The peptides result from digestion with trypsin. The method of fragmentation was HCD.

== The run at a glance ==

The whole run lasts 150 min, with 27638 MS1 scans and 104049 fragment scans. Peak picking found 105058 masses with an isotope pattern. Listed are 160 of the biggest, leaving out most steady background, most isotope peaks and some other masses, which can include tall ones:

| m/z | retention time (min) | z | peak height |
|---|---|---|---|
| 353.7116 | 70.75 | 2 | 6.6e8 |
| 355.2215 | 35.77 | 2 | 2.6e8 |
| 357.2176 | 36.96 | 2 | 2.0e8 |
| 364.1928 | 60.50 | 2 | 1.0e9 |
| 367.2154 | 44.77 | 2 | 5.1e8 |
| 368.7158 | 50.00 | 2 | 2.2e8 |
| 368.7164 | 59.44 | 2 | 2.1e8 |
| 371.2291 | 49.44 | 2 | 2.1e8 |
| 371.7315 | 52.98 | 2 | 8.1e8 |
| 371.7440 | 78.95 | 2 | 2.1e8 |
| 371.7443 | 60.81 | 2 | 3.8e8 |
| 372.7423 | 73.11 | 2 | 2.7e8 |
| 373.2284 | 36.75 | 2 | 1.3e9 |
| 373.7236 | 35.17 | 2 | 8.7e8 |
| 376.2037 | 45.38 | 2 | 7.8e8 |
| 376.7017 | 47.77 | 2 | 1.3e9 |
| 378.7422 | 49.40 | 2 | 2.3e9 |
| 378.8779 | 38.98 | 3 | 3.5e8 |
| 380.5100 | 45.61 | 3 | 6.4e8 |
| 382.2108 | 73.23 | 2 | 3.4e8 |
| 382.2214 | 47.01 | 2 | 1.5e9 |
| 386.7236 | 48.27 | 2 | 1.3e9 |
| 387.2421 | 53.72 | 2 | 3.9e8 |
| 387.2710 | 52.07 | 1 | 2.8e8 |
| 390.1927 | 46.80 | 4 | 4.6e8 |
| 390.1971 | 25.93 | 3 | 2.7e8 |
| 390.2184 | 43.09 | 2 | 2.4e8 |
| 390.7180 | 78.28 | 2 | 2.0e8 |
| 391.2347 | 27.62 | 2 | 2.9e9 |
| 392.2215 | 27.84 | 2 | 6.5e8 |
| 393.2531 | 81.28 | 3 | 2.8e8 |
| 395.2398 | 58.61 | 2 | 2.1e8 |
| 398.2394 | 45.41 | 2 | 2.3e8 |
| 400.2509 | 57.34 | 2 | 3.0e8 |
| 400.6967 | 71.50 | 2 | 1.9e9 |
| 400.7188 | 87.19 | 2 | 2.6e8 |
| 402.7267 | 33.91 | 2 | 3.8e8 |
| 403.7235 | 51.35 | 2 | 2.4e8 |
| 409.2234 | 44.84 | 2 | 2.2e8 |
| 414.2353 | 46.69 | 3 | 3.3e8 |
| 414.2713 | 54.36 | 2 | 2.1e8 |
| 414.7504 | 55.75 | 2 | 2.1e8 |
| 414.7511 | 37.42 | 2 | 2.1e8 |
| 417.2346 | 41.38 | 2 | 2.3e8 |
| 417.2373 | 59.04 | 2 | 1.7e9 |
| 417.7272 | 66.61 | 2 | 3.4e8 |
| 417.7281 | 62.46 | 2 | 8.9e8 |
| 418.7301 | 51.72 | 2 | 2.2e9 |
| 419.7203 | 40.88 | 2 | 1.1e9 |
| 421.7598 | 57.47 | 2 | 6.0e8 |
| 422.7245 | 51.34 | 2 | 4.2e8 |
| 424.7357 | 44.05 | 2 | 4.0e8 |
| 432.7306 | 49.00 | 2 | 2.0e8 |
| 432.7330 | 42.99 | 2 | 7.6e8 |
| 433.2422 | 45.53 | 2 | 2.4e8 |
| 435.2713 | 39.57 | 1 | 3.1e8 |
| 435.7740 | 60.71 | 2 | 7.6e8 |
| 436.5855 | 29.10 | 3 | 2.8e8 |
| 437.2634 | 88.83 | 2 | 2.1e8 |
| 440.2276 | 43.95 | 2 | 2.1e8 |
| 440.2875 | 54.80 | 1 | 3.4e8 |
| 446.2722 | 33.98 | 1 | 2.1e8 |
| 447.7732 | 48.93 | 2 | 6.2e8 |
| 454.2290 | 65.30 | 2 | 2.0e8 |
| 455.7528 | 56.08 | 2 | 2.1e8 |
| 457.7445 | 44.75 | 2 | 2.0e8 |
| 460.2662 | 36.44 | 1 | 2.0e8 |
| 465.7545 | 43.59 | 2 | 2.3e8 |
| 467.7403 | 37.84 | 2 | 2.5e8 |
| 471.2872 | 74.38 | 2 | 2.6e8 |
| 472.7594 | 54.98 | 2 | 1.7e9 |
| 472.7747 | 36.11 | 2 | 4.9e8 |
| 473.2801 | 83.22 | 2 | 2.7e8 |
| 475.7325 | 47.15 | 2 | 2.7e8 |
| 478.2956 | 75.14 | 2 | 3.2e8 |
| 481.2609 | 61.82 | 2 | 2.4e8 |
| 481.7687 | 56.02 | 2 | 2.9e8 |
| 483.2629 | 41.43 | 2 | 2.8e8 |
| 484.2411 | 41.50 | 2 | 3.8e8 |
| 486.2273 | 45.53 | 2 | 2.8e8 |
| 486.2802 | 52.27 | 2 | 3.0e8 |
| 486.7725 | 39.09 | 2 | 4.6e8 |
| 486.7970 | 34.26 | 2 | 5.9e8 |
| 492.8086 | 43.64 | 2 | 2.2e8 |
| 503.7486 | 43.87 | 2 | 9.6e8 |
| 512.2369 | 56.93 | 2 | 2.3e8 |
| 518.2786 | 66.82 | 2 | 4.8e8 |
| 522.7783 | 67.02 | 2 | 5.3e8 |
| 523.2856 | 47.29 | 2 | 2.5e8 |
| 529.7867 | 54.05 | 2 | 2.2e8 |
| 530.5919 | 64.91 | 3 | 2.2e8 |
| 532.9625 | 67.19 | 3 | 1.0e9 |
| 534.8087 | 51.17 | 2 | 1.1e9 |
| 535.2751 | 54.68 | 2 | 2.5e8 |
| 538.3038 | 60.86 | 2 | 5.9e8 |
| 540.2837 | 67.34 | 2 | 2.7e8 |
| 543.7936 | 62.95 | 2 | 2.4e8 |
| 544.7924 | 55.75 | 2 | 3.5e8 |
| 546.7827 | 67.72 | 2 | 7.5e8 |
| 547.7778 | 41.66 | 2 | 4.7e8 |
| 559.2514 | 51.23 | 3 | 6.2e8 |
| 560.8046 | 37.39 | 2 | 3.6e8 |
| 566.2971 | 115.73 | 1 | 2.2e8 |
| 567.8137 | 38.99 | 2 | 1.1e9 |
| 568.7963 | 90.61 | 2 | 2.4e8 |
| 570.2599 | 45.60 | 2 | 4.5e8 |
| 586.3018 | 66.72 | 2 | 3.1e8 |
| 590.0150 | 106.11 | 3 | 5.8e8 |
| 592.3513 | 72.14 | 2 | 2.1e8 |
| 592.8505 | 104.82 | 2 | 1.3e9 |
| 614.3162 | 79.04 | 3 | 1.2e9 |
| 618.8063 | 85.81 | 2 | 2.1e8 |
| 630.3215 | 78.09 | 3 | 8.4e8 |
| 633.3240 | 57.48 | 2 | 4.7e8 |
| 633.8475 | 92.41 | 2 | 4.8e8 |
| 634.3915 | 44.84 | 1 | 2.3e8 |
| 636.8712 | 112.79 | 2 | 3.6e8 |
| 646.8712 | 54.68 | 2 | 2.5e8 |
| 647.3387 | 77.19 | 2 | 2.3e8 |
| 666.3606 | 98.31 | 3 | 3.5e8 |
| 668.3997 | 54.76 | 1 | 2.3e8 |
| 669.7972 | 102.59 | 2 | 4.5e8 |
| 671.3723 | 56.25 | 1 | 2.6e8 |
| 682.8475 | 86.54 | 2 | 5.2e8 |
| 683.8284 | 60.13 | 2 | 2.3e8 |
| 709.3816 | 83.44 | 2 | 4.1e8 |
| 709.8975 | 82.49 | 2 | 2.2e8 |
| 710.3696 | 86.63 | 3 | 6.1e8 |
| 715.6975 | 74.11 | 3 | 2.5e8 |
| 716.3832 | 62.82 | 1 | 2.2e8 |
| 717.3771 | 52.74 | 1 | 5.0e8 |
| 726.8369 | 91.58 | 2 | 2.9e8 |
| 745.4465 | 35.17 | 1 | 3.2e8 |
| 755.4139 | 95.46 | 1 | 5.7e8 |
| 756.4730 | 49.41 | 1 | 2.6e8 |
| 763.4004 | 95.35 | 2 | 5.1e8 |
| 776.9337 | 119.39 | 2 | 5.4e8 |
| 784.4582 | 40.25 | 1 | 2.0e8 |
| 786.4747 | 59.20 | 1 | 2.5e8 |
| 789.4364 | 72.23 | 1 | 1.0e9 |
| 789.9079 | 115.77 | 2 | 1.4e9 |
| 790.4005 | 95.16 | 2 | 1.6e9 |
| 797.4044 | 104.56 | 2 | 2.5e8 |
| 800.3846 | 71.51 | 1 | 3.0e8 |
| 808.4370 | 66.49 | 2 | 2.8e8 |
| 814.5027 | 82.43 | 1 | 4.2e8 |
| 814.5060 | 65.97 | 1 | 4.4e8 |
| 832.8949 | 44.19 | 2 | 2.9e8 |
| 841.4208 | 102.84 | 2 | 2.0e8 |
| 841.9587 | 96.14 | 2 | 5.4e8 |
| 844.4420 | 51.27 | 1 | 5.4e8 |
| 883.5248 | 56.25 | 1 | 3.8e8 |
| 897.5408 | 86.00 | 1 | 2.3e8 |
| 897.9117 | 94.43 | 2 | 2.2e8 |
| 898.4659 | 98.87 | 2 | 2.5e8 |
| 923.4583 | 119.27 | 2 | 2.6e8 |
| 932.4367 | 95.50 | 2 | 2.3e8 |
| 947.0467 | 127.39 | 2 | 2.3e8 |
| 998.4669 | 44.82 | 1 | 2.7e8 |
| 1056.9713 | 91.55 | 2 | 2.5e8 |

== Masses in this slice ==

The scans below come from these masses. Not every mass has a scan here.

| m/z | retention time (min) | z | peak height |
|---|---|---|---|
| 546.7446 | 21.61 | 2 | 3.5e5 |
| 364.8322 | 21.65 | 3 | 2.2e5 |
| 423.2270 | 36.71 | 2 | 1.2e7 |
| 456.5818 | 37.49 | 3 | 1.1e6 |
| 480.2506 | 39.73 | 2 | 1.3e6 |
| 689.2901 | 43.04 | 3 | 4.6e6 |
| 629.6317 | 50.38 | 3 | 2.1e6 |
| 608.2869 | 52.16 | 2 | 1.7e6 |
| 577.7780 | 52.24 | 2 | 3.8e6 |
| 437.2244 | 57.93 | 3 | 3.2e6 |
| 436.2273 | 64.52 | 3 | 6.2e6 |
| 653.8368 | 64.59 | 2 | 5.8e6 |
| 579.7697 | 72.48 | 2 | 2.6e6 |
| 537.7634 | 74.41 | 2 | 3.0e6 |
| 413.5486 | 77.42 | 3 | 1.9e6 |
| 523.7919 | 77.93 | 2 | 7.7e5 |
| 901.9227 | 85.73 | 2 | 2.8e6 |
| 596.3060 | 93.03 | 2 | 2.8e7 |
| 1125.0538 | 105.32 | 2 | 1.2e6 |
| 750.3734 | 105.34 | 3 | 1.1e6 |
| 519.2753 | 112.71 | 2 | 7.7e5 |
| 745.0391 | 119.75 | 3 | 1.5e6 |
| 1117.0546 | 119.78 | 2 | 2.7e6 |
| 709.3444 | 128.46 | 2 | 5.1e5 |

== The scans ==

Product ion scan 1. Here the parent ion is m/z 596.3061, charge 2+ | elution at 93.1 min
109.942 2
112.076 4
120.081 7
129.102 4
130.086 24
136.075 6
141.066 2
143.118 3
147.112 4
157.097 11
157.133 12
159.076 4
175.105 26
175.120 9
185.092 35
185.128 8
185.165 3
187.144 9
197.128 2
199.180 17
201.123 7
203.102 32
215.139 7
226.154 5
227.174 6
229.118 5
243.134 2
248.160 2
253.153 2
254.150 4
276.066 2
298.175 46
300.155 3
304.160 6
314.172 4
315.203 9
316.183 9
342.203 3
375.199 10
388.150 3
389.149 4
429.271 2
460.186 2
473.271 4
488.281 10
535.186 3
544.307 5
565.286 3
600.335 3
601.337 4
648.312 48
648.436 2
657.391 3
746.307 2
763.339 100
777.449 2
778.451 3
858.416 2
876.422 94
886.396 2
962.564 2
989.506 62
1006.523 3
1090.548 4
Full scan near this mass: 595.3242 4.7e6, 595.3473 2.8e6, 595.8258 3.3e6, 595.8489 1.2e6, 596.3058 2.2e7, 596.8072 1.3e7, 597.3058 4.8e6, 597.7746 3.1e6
Peak identities: 175.12 y1 +R; 304.16 y2 +E; 375.20 y3 +A; 488.28 y4 +L; 648.31 y5 +C[+57.0215]; 763.34 y6 +D; 876.42 y7 +L; 989.51 y8 +L; 1090.55 y9 +T; 203.10 b2 +TT; 316.18 b3 +L; 429.27 b4 +L; 746.31 y6-NH3; 858.42 y7-H2O; 185.09 b2-H2O; 298.18 b3-H2O; 175.11 a2; 157.13 int LA-CO; 185.13 int LA; 187.14 int TL-CO; 197.13 int TL-H2O; 199.18 int LL-CO; 201.12 int LD-CO; 215.14 int TL; 227.17 int LL; 229.12 int LD; 276.07 int DC[+57.0215]; 314.17 int LAE; 342.20 int LLD; 389.15 int LDC[+57.0215]; 460.19 int DC[+57.0215]LA
Candidate: TTLLDC[+57.0215]LAER
Confidence: near certain

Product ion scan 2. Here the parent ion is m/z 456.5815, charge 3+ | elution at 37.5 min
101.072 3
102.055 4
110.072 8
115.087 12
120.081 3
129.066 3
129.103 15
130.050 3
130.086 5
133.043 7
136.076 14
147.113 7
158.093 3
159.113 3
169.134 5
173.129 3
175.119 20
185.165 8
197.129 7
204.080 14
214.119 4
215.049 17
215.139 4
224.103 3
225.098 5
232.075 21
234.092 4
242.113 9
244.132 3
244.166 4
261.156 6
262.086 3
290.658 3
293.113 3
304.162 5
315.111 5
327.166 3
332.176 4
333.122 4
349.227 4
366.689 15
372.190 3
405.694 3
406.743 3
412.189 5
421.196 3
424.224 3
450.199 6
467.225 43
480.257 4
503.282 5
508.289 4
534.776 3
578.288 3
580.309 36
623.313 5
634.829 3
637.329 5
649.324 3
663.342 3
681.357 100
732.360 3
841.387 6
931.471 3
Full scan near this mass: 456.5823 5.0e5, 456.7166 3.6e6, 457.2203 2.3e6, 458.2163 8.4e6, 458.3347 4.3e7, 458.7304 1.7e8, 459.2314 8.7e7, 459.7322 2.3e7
Peak identities: 147.11 y1 +K; 261.16 y2 +N; 503.28 y4 +LE; 931.47 y8; 534.78 y9++ +H; 578.29 y10++ +S; 634.83 y11++ +L; 129.10 y1-H2O; 130.09 y1-NH3; 244.13 y2-NH3; 372.19 y3-H2O; 424.22 b8-H2O++; 185.17 a2; 101.07 Q immonium; 102.06 E immonium; 110.07 H immonium
Candidate: VLSHNQSVLENK
Confidence: very likely
Probably mixed in: AC[+57.0215]TIYER (2+), giving 175.12 y1; 232.08 b2; 304.16 y2; 333.12 b3; 467.23 y3; 580.31 y4; 681.36 y5; 841.39 y6

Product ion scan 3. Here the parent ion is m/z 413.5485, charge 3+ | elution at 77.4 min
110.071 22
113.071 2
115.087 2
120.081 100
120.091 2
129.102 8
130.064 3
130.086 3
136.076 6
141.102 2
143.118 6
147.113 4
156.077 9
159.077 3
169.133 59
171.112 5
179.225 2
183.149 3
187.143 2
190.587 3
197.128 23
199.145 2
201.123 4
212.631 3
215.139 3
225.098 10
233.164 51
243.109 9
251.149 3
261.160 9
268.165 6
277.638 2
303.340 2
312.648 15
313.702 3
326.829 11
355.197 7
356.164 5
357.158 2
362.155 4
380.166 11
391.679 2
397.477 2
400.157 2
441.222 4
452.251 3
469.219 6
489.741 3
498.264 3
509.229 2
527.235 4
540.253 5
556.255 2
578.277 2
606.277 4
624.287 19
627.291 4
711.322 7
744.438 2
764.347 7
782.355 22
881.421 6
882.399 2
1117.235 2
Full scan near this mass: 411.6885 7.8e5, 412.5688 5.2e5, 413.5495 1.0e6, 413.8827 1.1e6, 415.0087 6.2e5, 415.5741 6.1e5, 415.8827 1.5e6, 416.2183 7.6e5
Peak identities: 156.08 y1 +H; 243.11 y2 +S; 380.17 y3 +H; 190.59 y3++; 527.24 y4 +F; 624.29 y5 +P; 312.65 y5++; 711.32 y6 +S; 356.16 y6++; 782.36 y7 +A; 391.68 y7++; 881.42 y8 +V; 441.22 y8++; 489.74 y9++ +P; 326.83 y9+++; 261.16 b2 +FL; 225.10 y2-H2O; 362.16 y3-H2O; 509.23 y4-H2O; 606.28 y5-H2O; 764.35 y7-H2O; 233.16 a2; 143.12 int VA-CO; 159.08 int AS; 169.13 int PV-CO; 171.11 int VA; 197.13 int PV; 268.17 int PVA; 355.20 int PVAS; 452.25 int PVASP; 469.22 int SPFH; 110.07 H immonium; 120.08 F immonium
Candidate: FLPVASPFHSH
Confidence: near certain

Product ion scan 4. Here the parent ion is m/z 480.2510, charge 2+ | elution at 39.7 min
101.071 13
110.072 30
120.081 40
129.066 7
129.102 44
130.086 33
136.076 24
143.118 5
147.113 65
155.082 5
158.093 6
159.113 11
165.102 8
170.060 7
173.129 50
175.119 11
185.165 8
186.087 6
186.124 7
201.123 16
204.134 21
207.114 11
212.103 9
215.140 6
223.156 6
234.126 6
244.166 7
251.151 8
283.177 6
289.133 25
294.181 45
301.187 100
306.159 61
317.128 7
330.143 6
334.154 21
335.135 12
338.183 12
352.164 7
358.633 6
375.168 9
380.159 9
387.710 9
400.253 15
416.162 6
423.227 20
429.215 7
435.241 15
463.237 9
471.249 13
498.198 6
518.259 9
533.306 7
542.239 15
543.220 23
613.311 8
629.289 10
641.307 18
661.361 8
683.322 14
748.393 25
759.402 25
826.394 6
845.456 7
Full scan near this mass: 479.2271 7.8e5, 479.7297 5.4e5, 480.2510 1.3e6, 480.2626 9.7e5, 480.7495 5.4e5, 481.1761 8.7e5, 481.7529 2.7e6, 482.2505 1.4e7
Peak identities: 147.11 y1 +K; 204.13 y2 +G; 301.19 y3 +P; 400.25 y4 +V; 387.71 y7++ +PNY; 186.09 b2 +QG; 129.10 y1-H2O; 130.09 y1-NH3; 186.12 y2-H2O; 283.18 y3-H2O; 380.16 b4-NH3; 542.24 b5-H2O; 543.22 b5-NH3; 641.31 b6-H2O; 101.07 a1; 158.09 a2; 471.25 precursor-H2O++; 375.17 int PNY; 136.08 Y immonium
Candidate: QGPNYVPGK
Confidence: near certain

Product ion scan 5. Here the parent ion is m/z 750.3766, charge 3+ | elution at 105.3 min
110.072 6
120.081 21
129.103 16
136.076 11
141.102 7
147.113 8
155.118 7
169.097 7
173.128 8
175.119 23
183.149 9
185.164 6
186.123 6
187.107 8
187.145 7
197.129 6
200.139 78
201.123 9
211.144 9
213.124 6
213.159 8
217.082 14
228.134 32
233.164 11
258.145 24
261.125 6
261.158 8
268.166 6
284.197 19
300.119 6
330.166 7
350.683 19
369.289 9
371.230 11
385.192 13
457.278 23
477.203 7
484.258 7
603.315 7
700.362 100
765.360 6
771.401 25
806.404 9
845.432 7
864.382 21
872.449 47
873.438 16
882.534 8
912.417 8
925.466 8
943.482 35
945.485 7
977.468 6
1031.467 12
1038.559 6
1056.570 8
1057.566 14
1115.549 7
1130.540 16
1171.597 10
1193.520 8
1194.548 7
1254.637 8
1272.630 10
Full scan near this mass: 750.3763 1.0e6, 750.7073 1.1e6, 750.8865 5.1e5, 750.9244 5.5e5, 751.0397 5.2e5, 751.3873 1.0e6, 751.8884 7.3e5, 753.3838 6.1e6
Peak identities: 175.12 y1 +R; 603.32 y5; 700.36 y6 +P; 350.68 y6++; 771.40 y7 +A; 872.45 y8 +T; 943.48 y9 +A; 1056.57 y10 +I; 1171.60 y11 +D; 1272.63 y12 +T; 228.13 b2 +NI; 864.38 b8; 977.47 b9 +I; 1193.52 b11 +TD; 925.47 y9-H2O; 1038.56 y10-H2O; 1254.64 y12-H2O; 200.14 a2; 141.10 int AP-CO; 169.10 int AP; 173.13 int IS-CO; 201.12 int IS; 217.08 int SE; 261.13 int M[+15.9949]I; 330.17 int ISE; 477.20 int M[+15.9949]ITD
Candidate: NISETTAM[+15.9949]ITDIATAPAEIDR
Confidence: very likely

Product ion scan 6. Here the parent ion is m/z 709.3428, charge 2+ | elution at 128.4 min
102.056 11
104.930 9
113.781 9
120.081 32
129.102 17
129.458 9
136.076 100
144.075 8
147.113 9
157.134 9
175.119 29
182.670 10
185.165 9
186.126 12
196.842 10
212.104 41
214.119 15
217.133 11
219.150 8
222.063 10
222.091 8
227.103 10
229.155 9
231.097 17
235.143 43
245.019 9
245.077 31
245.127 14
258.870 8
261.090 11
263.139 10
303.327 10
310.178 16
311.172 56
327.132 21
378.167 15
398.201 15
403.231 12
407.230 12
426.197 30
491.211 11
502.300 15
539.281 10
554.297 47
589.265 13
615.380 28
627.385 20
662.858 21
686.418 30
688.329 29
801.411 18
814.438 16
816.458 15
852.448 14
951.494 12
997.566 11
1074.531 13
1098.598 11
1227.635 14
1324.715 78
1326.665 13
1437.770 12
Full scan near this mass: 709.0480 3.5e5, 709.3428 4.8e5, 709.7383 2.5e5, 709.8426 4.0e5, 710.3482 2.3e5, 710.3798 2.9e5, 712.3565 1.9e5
Peak identities: 147.11 y1 +K; 310.18 y2 +Y; 554.30 y4 +PF; 1074.53 y8; 245.08 b2 +ED; 129.10 y1-H2O; 102.06 a1; 120.08 F immonium; 136.08 Y immonium
Candidate: EDVMEFLPFYK
Confidence: near certain

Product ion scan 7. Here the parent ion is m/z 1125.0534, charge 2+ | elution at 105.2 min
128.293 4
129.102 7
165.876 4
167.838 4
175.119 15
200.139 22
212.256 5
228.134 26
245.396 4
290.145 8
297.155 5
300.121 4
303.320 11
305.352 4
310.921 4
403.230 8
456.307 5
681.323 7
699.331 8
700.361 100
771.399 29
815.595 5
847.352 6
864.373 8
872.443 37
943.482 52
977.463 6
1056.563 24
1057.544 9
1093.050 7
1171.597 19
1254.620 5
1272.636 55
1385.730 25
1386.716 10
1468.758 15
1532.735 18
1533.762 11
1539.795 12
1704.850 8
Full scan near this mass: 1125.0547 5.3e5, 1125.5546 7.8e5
The same neutral mass as scan 5, at another charge and at about the same time. The peaks in common include that scan's y1, y6, y7, y8, y9, y10, y11 and y12.
Peak identities: 175.12 y1 +R; 290.15 y2 +D; 403.23 y3 +I; 700.36 y6 +PAE; 771.40 y7 +A; 872.44 y8 +T; 943.48 y9 +A; 1056.56 y10 +I; 1171.60 y11 +D; 1272.64 y12 +T; 1385.73 y13 +I; 1532.74 y14 +M[+15.9949]; 1704.85 y16 +TA; 228.13 b2 +NI; 864.37 b8; 977.46 b9 +I; 1254.62 y12-H2O; 1468.76 y14-CH4SO; 1539.80 y15-CH4SO; 297.16 b3-H2O; 699.33 b7-H2O; 847.35 b8-NH3; 200.14 a2; 1093.05 precursor-CH4SO++
Candidate: NISETTAM[+15.9949]ITDIATAPAEIDR
Confidence: near certain

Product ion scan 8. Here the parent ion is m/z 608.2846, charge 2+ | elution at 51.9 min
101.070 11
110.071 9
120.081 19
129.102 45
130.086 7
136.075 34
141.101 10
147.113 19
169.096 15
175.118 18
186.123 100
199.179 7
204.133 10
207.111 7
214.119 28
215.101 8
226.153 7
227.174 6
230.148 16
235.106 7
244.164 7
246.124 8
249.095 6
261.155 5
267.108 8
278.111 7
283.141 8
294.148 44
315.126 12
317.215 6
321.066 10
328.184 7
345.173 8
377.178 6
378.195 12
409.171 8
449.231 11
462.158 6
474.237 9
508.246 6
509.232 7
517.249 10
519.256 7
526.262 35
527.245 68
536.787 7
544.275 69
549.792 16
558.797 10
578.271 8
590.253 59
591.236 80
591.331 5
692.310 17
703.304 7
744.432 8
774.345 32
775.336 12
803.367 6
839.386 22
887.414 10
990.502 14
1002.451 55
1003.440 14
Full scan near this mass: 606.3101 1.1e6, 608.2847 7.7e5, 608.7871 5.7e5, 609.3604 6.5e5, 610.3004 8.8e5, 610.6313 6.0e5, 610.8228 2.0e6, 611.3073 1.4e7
Peak identities: 147.11 y1 +K; 204.13 y2 +G; 378.20 y4 +SS; 449.23 y5 +A; 578.27 y6 +E; 692.31 y7 +N; 839.39 y8 +F; 1002.45 y9 +Y; 214.12 b2 +NV; 377.18 b3 +Y; 129.10 y1-H2O; 130.09 y1-NH3; 186.12 a2; 315.13 int NEA; 120.08 F immonium; 136.08 Y immonium
Candidate: NVYFNEASSGK
Confidence: near certain

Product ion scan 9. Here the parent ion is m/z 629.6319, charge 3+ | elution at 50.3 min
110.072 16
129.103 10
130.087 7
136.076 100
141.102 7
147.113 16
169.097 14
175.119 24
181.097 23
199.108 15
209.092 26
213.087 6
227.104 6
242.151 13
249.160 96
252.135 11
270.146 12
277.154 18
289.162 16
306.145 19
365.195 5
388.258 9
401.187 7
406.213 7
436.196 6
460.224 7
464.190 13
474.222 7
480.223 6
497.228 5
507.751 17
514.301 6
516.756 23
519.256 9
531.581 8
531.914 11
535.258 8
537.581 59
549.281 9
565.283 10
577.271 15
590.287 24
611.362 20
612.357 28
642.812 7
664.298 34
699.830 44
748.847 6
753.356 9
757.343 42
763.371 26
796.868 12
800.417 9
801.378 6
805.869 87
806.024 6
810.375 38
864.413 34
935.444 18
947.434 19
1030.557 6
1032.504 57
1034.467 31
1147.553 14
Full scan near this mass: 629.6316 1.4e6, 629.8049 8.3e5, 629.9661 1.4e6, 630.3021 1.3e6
Peak identities: 175.12 y1 +R; 289.16 y2 +N; 519.26 y4 +TE; 590.29 y5 +A; 753.36 y6 +Y; 810.38 y7 +G; 947.43 y8 +H; 474.22 y8++; 1034.47 y9 +S; 1147.55 y10 +L; 642.81 y11++ +H; 699.83 y13++ +GG; 757.34 y14++ +D; 805.87 y15++ +P; 537.58 y15+++; 277.15 b2 +YL; 796.87 y15-H2O++; 249.16 a2; 213.09 int PD; 365.20 int GGHL; 464.19 int PDGGH; 577.27 int PDGGHL; 110.07 H immonium; 136.08 Y immonium
Candidate: YLPDGGHLSHGYATENR
Confidence: near certain

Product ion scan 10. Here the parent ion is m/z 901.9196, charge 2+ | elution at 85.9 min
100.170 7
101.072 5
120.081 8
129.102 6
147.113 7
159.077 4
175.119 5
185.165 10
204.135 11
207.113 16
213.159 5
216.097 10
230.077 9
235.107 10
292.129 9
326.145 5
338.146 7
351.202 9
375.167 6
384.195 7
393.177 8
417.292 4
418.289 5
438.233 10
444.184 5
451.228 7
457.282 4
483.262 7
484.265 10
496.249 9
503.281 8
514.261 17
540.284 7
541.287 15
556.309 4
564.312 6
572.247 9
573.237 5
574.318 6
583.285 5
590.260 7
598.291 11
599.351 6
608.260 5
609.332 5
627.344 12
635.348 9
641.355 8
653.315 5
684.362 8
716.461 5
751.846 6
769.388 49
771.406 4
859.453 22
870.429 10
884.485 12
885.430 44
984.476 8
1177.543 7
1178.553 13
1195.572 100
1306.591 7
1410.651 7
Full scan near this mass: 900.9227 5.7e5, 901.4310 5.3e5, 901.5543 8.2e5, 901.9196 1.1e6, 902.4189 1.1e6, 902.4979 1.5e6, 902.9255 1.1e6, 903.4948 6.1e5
Peak identities: 147.11 y1 +K; 204.14 y2 +G; 351.20 y3 +F; 438.23 y4 +S; 769.39 y7 +PSF; 870.43 y8 +T; 984.48 y9 +N; 1195.57 y11 +PN; 598.29 y11++; 1410.65 y13 +SQ; 235.11 b2 +SF; 292.13 b3 +G; 393.18 b4 +T; 608.26 b6 +SQ; 129.10 y1-H2O; 1178.55 y11-NH3; 1306.59 y12-NH3; 653.32 y12-H2O++; 375.17 b4-H2O; 590.26 b6-H2O; 207.11 a2; 159.08 int GT; 216.10 int SQ; 326.15 int PNN; 101.07 Q immonium; 120.08 F immonium
Candidate: SFGTSQPNNTPSFSFGK
Confidence: near certain

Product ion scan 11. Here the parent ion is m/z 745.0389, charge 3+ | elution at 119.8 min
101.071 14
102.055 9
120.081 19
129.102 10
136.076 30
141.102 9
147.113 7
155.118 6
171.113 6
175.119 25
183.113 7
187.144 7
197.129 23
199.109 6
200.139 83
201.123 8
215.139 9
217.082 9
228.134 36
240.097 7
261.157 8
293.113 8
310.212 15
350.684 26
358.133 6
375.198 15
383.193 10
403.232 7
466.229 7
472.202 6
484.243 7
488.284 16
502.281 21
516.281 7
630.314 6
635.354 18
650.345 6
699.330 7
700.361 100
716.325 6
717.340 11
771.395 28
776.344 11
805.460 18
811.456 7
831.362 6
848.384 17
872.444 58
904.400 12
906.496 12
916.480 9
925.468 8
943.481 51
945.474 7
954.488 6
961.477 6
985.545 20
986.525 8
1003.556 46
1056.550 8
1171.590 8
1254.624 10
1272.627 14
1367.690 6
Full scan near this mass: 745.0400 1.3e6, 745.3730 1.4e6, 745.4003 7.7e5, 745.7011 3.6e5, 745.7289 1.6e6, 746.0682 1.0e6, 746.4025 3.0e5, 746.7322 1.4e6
Against scan 7, this peptide measures about 16.00 Da lighter. Shared peaks include that scan's y1, y3, y6, y7, y8, y9, y11 and y12. Moved by the same mass: that scan's b8 to 848.38.
Peak identities: 175.12 y1 +R; 403.23 y3 +ID; 700.36 y6 +PAE; 350.68 y6++; 771.40 y7 +A; 872.44 y8 +T; 943.48 y9 +A; 1171.59 y11 +DI; 1272.63 y12 +T; 228.13 b2 +NI; 717.34 b7; 848.38 b8 +M; 925.47 y9-H2O; 1254.62 y12-H2O; 699.33 b7-H2O; 831.36 b8-NH3; 200.14 a2; 183.11 int IS-H2O; 187.14 int IT-CO; 197.13 int IT-H2O; 201.12 int IS; 215.14 int IT; 217.08 int SE; 102.06 E immonium
Candidate: NISETTAMITDIATAPAEIDR
Confidence: near certain

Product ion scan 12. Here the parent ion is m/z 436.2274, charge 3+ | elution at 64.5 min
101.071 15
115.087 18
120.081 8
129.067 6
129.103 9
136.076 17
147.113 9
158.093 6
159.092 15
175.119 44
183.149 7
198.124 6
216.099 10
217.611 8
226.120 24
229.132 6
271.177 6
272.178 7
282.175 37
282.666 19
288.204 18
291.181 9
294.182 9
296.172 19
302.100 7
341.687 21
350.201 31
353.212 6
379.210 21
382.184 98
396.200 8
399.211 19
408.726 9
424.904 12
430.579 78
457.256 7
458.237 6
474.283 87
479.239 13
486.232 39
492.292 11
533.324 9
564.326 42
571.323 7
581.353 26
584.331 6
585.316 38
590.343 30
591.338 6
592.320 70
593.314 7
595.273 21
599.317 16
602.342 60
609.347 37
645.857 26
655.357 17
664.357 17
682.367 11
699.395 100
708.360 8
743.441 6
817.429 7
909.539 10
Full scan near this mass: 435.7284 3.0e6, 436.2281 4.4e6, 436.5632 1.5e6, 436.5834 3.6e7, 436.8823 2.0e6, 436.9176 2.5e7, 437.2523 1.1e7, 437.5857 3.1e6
Peak identities: 147.11 y1 +K; 294.18 y2 +F; 595.27 y5 +GDE; 708.36 y6 +L; 486.23 b4; 599.32 b5 +I; 129.10 y1-H2O; 458.24 a4; 571.32 a5; 120.08 F immonium
Candidate: REAEILGDEFK
Confidence: very likely

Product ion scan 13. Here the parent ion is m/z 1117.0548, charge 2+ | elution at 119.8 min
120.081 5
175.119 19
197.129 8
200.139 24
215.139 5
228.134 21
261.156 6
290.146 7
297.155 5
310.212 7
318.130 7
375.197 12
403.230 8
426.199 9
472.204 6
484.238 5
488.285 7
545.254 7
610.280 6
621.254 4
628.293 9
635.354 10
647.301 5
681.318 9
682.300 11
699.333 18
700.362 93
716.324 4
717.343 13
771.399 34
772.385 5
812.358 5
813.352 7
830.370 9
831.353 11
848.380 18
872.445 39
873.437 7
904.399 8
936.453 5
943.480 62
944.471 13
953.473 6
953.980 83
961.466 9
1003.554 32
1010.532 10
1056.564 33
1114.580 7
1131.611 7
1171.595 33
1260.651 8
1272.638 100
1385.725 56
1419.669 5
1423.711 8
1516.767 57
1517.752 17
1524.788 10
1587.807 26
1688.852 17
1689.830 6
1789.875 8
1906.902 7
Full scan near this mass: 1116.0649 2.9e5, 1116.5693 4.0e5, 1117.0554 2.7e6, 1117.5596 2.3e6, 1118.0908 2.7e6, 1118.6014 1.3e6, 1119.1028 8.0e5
The same neutral mass as scan 11, in a different charge state and at about the same time. The peaks in common include scan 11's y1, y3, y6, y7, y8, y9, y11 and y12.
Peak identities: 175.12 y1 +R; 290.15 y2 +D; 403.23 y3 +I; 700.36 y6 +PAE; 771.40 y7 +A; 872.45 y8 +T; 943.48 y9 +A; 1056.56 y10 +I; 1171.60 y11 +D; 1272.64 y12 +T; 1385.73 y13 +I; 1516.77 y14 +M; 1587.81 y15 +A; 1688.85 y16 +T; 228.13 b2 +NI; 545.25 b5 +SET; 717.34 b7 +TA; 848.38 b8 +M; 961.47 b9 +I; 297.16 b3-H2O; 426.20 b4-H2O; 628.29 b6-H2O; 699.33 b7-H2O; 830.37 b8-H2O; 831.35 b8-NH3; 200.14 a2; 197.13 int IT-H2O; 215.14 int IT; 318.13 int SET
Candidate: NISETTAMITDIATAPAEIDR
Confidence: near certain

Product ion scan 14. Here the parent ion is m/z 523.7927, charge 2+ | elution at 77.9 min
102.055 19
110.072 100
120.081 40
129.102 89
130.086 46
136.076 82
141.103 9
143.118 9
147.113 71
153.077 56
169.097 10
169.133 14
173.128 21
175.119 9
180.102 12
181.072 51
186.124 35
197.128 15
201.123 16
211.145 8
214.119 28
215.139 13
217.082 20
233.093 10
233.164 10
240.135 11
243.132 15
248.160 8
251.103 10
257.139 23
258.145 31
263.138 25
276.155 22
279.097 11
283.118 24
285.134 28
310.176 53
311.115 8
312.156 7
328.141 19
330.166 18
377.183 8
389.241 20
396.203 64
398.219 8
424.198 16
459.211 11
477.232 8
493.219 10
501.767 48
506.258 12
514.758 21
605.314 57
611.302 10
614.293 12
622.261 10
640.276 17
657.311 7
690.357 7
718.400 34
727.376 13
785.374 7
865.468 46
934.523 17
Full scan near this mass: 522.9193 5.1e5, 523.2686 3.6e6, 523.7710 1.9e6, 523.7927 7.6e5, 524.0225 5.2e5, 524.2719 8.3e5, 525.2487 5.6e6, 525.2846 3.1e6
Peak identities: 147.11 y1 +K; 276.16 y2 +E; 215.14 b2 +TL; 330.17 b3 +D; 459.21 b4 +E; 129.10 y1-H2O; 130.09 y1-NH3; 258.15 y2-H2O; 197.13 b2-H2O; 312.16 b3-H2O; 102.06 E immonium
Candidate: TLDELVVEK with an M+1 precursor
Confidence: likely

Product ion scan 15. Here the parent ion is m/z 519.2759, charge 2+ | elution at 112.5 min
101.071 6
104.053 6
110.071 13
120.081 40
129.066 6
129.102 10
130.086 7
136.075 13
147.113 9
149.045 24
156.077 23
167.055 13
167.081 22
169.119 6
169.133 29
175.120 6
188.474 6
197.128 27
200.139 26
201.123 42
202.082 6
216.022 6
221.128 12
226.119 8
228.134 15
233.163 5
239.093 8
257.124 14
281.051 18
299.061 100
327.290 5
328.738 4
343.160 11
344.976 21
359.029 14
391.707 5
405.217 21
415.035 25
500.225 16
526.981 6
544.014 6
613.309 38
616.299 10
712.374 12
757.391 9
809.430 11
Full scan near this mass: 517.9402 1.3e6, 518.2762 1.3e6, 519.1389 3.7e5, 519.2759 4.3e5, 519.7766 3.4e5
Peak identities: 156.08 y1 +H; 257.12 y2 +T; 500.23 y4 +GW; 613.31 y5 +L; 712.37 y6 +V; 809.43 y7 +P; 405.22 y7++; 201.12 a2; 110.07 H immonium
Candidate: DLPVLGWTH
Confidence: near certain

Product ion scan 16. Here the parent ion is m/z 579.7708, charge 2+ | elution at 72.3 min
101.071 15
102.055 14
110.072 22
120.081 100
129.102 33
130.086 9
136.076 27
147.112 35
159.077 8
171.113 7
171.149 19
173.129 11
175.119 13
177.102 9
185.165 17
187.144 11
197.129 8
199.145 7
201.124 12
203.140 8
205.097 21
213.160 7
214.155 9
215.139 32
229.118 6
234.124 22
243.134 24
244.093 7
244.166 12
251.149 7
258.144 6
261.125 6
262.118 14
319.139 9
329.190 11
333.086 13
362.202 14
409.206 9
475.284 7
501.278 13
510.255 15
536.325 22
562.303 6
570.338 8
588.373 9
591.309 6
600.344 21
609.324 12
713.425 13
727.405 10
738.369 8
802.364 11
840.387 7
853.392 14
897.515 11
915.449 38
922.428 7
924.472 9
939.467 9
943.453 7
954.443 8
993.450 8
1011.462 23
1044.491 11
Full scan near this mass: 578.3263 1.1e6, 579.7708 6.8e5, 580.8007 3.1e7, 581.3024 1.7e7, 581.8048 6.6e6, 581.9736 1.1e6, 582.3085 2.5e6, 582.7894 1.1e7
Peak identities: 147.11 y1 +K; 409.21 y3 +FD; 510.26 y4 +T; 609.32 y5 +V; 738.37 y6 +E; 853.39 y7 +D; 954.44 y8 +T; 1011.46 y9 +G; 205.10 b2 +FG; 129.10 y1-H2O; 130.09 y1-NH3; 591.31 y5-H2O; 993.45 y9-H2O; 177.10 a2; 102.06 E immonium; 120.08 F immonium
Candidate: FGTDEVTFDK
Confidence: near certain

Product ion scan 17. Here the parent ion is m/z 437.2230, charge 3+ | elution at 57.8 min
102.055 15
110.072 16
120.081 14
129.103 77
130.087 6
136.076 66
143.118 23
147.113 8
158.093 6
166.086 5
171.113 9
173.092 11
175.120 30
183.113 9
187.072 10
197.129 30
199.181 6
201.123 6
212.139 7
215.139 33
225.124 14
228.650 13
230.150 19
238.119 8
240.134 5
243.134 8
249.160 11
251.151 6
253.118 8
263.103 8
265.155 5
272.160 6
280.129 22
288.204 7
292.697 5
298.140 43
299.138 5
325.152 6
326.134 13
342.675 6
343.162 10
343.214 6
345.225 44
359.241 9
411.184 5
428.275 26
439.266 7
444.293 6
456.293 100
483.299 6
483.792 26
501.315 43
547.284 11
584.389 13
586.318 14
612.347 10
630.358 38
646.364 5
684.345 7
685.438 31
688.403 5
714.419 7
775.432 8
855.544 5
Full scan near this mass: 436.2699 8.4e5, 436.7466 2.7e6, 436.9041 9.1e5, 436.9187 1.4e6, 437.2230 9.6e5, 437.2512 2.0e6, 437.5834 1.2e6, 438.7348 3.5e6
Peak identities: 175.12 y1 +R; 547.28 y5; 684.35 y6 +H; 342.68 y6++; 158.09 y1-NH3; 249.16 a2; 110.07 H immonium; 120.08 F immonium; 136.08 Y immonium
Candidate: YLTTFHTVGDR
Confidence: very likely

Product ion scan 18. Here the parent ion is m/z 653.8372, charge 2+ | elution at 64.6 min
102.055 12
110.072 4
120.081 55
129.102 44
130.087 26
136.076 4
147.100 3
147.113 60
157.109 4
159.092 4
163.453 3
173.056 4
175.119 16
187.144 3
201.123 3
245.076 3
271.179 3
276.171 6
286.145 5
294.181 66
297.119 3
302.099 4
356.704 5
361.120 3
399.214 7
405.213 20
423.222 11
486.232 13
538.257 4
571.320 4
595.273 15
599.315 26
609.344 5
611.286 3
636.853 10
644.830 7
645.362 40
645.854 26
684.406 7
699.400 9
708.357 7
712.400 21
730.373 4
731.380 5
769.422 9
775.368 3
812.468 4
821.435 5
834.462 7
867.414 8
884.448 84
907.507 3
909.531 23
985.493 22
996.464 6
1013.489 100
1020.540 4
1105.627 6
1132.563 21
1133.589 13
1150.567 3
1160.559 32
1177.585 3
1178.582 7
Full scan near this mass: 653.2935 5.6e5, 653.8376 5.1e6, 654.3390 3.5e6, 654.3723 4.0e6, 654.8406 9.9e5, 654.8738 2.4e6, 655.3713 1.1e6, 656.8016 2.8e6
The same neutral mass as scan 12, at another charge and at about the same time. Recurring here: scan 12's b4, b5, y1, y2, y5 and y6.
Peak identities: 147.11 y1 +K; 294.18 y2 +F; 423.22 y3 +E; 538.26 y4 +D; 595.27 y5 +G; 708.36 y6 +L; 821.44 y7 +I; 1150.57 y10 +EAE; 486.23 b4; 599.32 b5 +I; 712.40 b6 +L; 356.70 b6++; 769.42 b7 +G; 884.45 b8 +D; 1013.49 b9 +E; 1160.56 b10 +F; 129.10 y1-H2O; 130.09 y1-NH3; 276.17 y2-H2O; 405.21 y3-H2O; 1132.56 y10-H2O; 867.41 b8-NH3; 996.46 b9-NH3; 571.32 a5; 684.41 a6; 985.49 a9; 644.83 precursor-H2O++; 173.06 int GD; 245.08 int DE; 302.10 int GDE; 102.06 E immonium; 120.08 F immonium
Candidate: REAEILGDEFK
Confidence: near certain

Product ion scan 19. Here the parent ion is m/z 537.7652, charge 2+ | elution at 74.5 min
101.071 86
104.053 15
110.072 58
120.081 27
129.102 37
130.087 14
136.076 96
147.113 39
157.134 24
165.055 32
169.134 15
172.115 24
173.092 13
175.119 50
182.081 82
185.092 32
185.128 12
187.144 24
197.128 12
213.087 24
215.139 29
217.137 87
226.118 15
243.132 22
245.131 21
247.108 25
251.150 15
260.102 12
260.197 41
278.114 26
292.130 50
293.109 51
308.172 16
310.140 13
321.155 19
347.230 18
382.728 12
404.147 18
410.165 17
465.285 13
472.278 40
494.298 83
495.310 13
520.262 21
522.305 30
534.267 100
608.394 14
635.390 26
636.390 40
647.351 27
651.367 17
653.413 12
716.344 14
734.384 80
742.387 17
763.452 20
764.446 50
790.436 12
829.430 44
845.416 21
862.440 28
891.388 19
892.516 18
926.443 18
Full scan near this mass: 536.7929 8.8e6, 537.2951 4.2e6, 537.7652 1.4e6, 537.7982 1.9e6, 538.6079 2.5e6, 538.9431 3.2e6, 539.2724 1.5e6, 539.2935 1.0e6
Peak identities: 175.12 y1 +R; 534.27 y4 +PFD; 647.35 y5 +L; 734.38 y6 +S; 862.44 y7 +Q; 213.09 b2 +DP; 845.42 y7-NH3; 410.17 b4-H2O; 185.09 a2; 101.07 Q immonium; 120.08 F immonium
Candidate: DPQSLPFDR
Confidence: near certain

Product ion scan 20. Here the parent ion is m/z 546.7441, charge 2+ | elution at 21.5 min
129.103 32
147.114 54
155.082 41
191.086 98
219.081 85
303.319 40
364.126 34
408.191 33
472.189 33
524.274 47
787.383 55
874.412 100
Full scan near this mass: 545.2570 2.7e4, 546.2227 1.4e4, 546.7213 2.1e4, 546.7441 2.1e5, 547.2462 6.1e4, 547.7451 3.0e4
Peak identities: 147.11 y1 +K; 408.19 y3 +C[+57.0215]T; 787.38 y6 +LEH; 874.41 y7 +S; 219.08 b2 +M[+15.9949]A; 129.10 y1-H2O; 155.08 b2-CH4SO; 191.09 a2
Candidate: M[+15.9949]ASLEHC[+57.0215]TK
Confidence: near certain

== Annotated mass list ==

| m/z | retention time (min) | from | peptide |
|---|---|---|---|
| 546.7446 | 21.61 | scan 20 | M[+15.9949]ASLEHC[+57.0215]TK |
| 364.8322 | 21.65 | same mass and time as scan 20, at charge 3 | M[+15.9949]ASLEHC[+57.0215]TK |
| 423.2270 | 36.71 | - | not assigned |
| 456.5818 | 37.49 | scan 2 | VLSHNQSVLENK |
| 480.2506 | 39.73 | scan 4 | QGPNYVPGK |
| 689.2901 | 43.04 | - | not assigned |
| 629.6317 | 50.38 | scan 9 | YLPDGGHLSHGYATENR |
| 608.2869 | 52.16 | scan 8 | NVYFNEASSGK |
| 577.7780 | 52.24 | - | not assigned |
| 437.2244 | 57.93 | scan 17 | YLTTFHTVGDR |
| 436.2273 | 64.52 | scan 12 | REAEILGDEFK |
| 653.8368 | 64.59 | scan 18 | REAEILGDEFK |
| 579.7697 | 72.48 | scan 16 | FGTDEVTFDK |
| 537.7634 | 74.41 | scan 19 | DPQSLPFDR |
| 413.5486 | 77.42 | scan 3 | FLPVASPFHSH |
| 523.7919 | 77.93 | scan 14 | TLDELVVEK with an M+1 precursor (uncertain) |
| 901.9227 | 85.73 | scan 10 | SFGTSQPNNTPSFSFGK |
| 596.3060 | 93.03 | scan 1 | TTLLDC[+57.0215]LAER |
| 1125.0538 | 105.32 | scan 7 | NISETTAM[+15.9949]ITDIATAPAEIDR |
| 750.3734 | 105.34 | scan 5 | NISETTAM[+15.9949]ITDIATAPAEIDR |
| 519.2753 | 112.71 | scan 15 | DLPVLGWTH |
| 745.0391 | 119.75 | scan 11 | NISETTAMITDIATAPAEIDR |
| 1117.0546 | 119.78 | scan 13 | NISETTAMITDIATAPAEIDR |
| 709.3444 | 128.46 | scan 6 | EDVMEFLPFYK |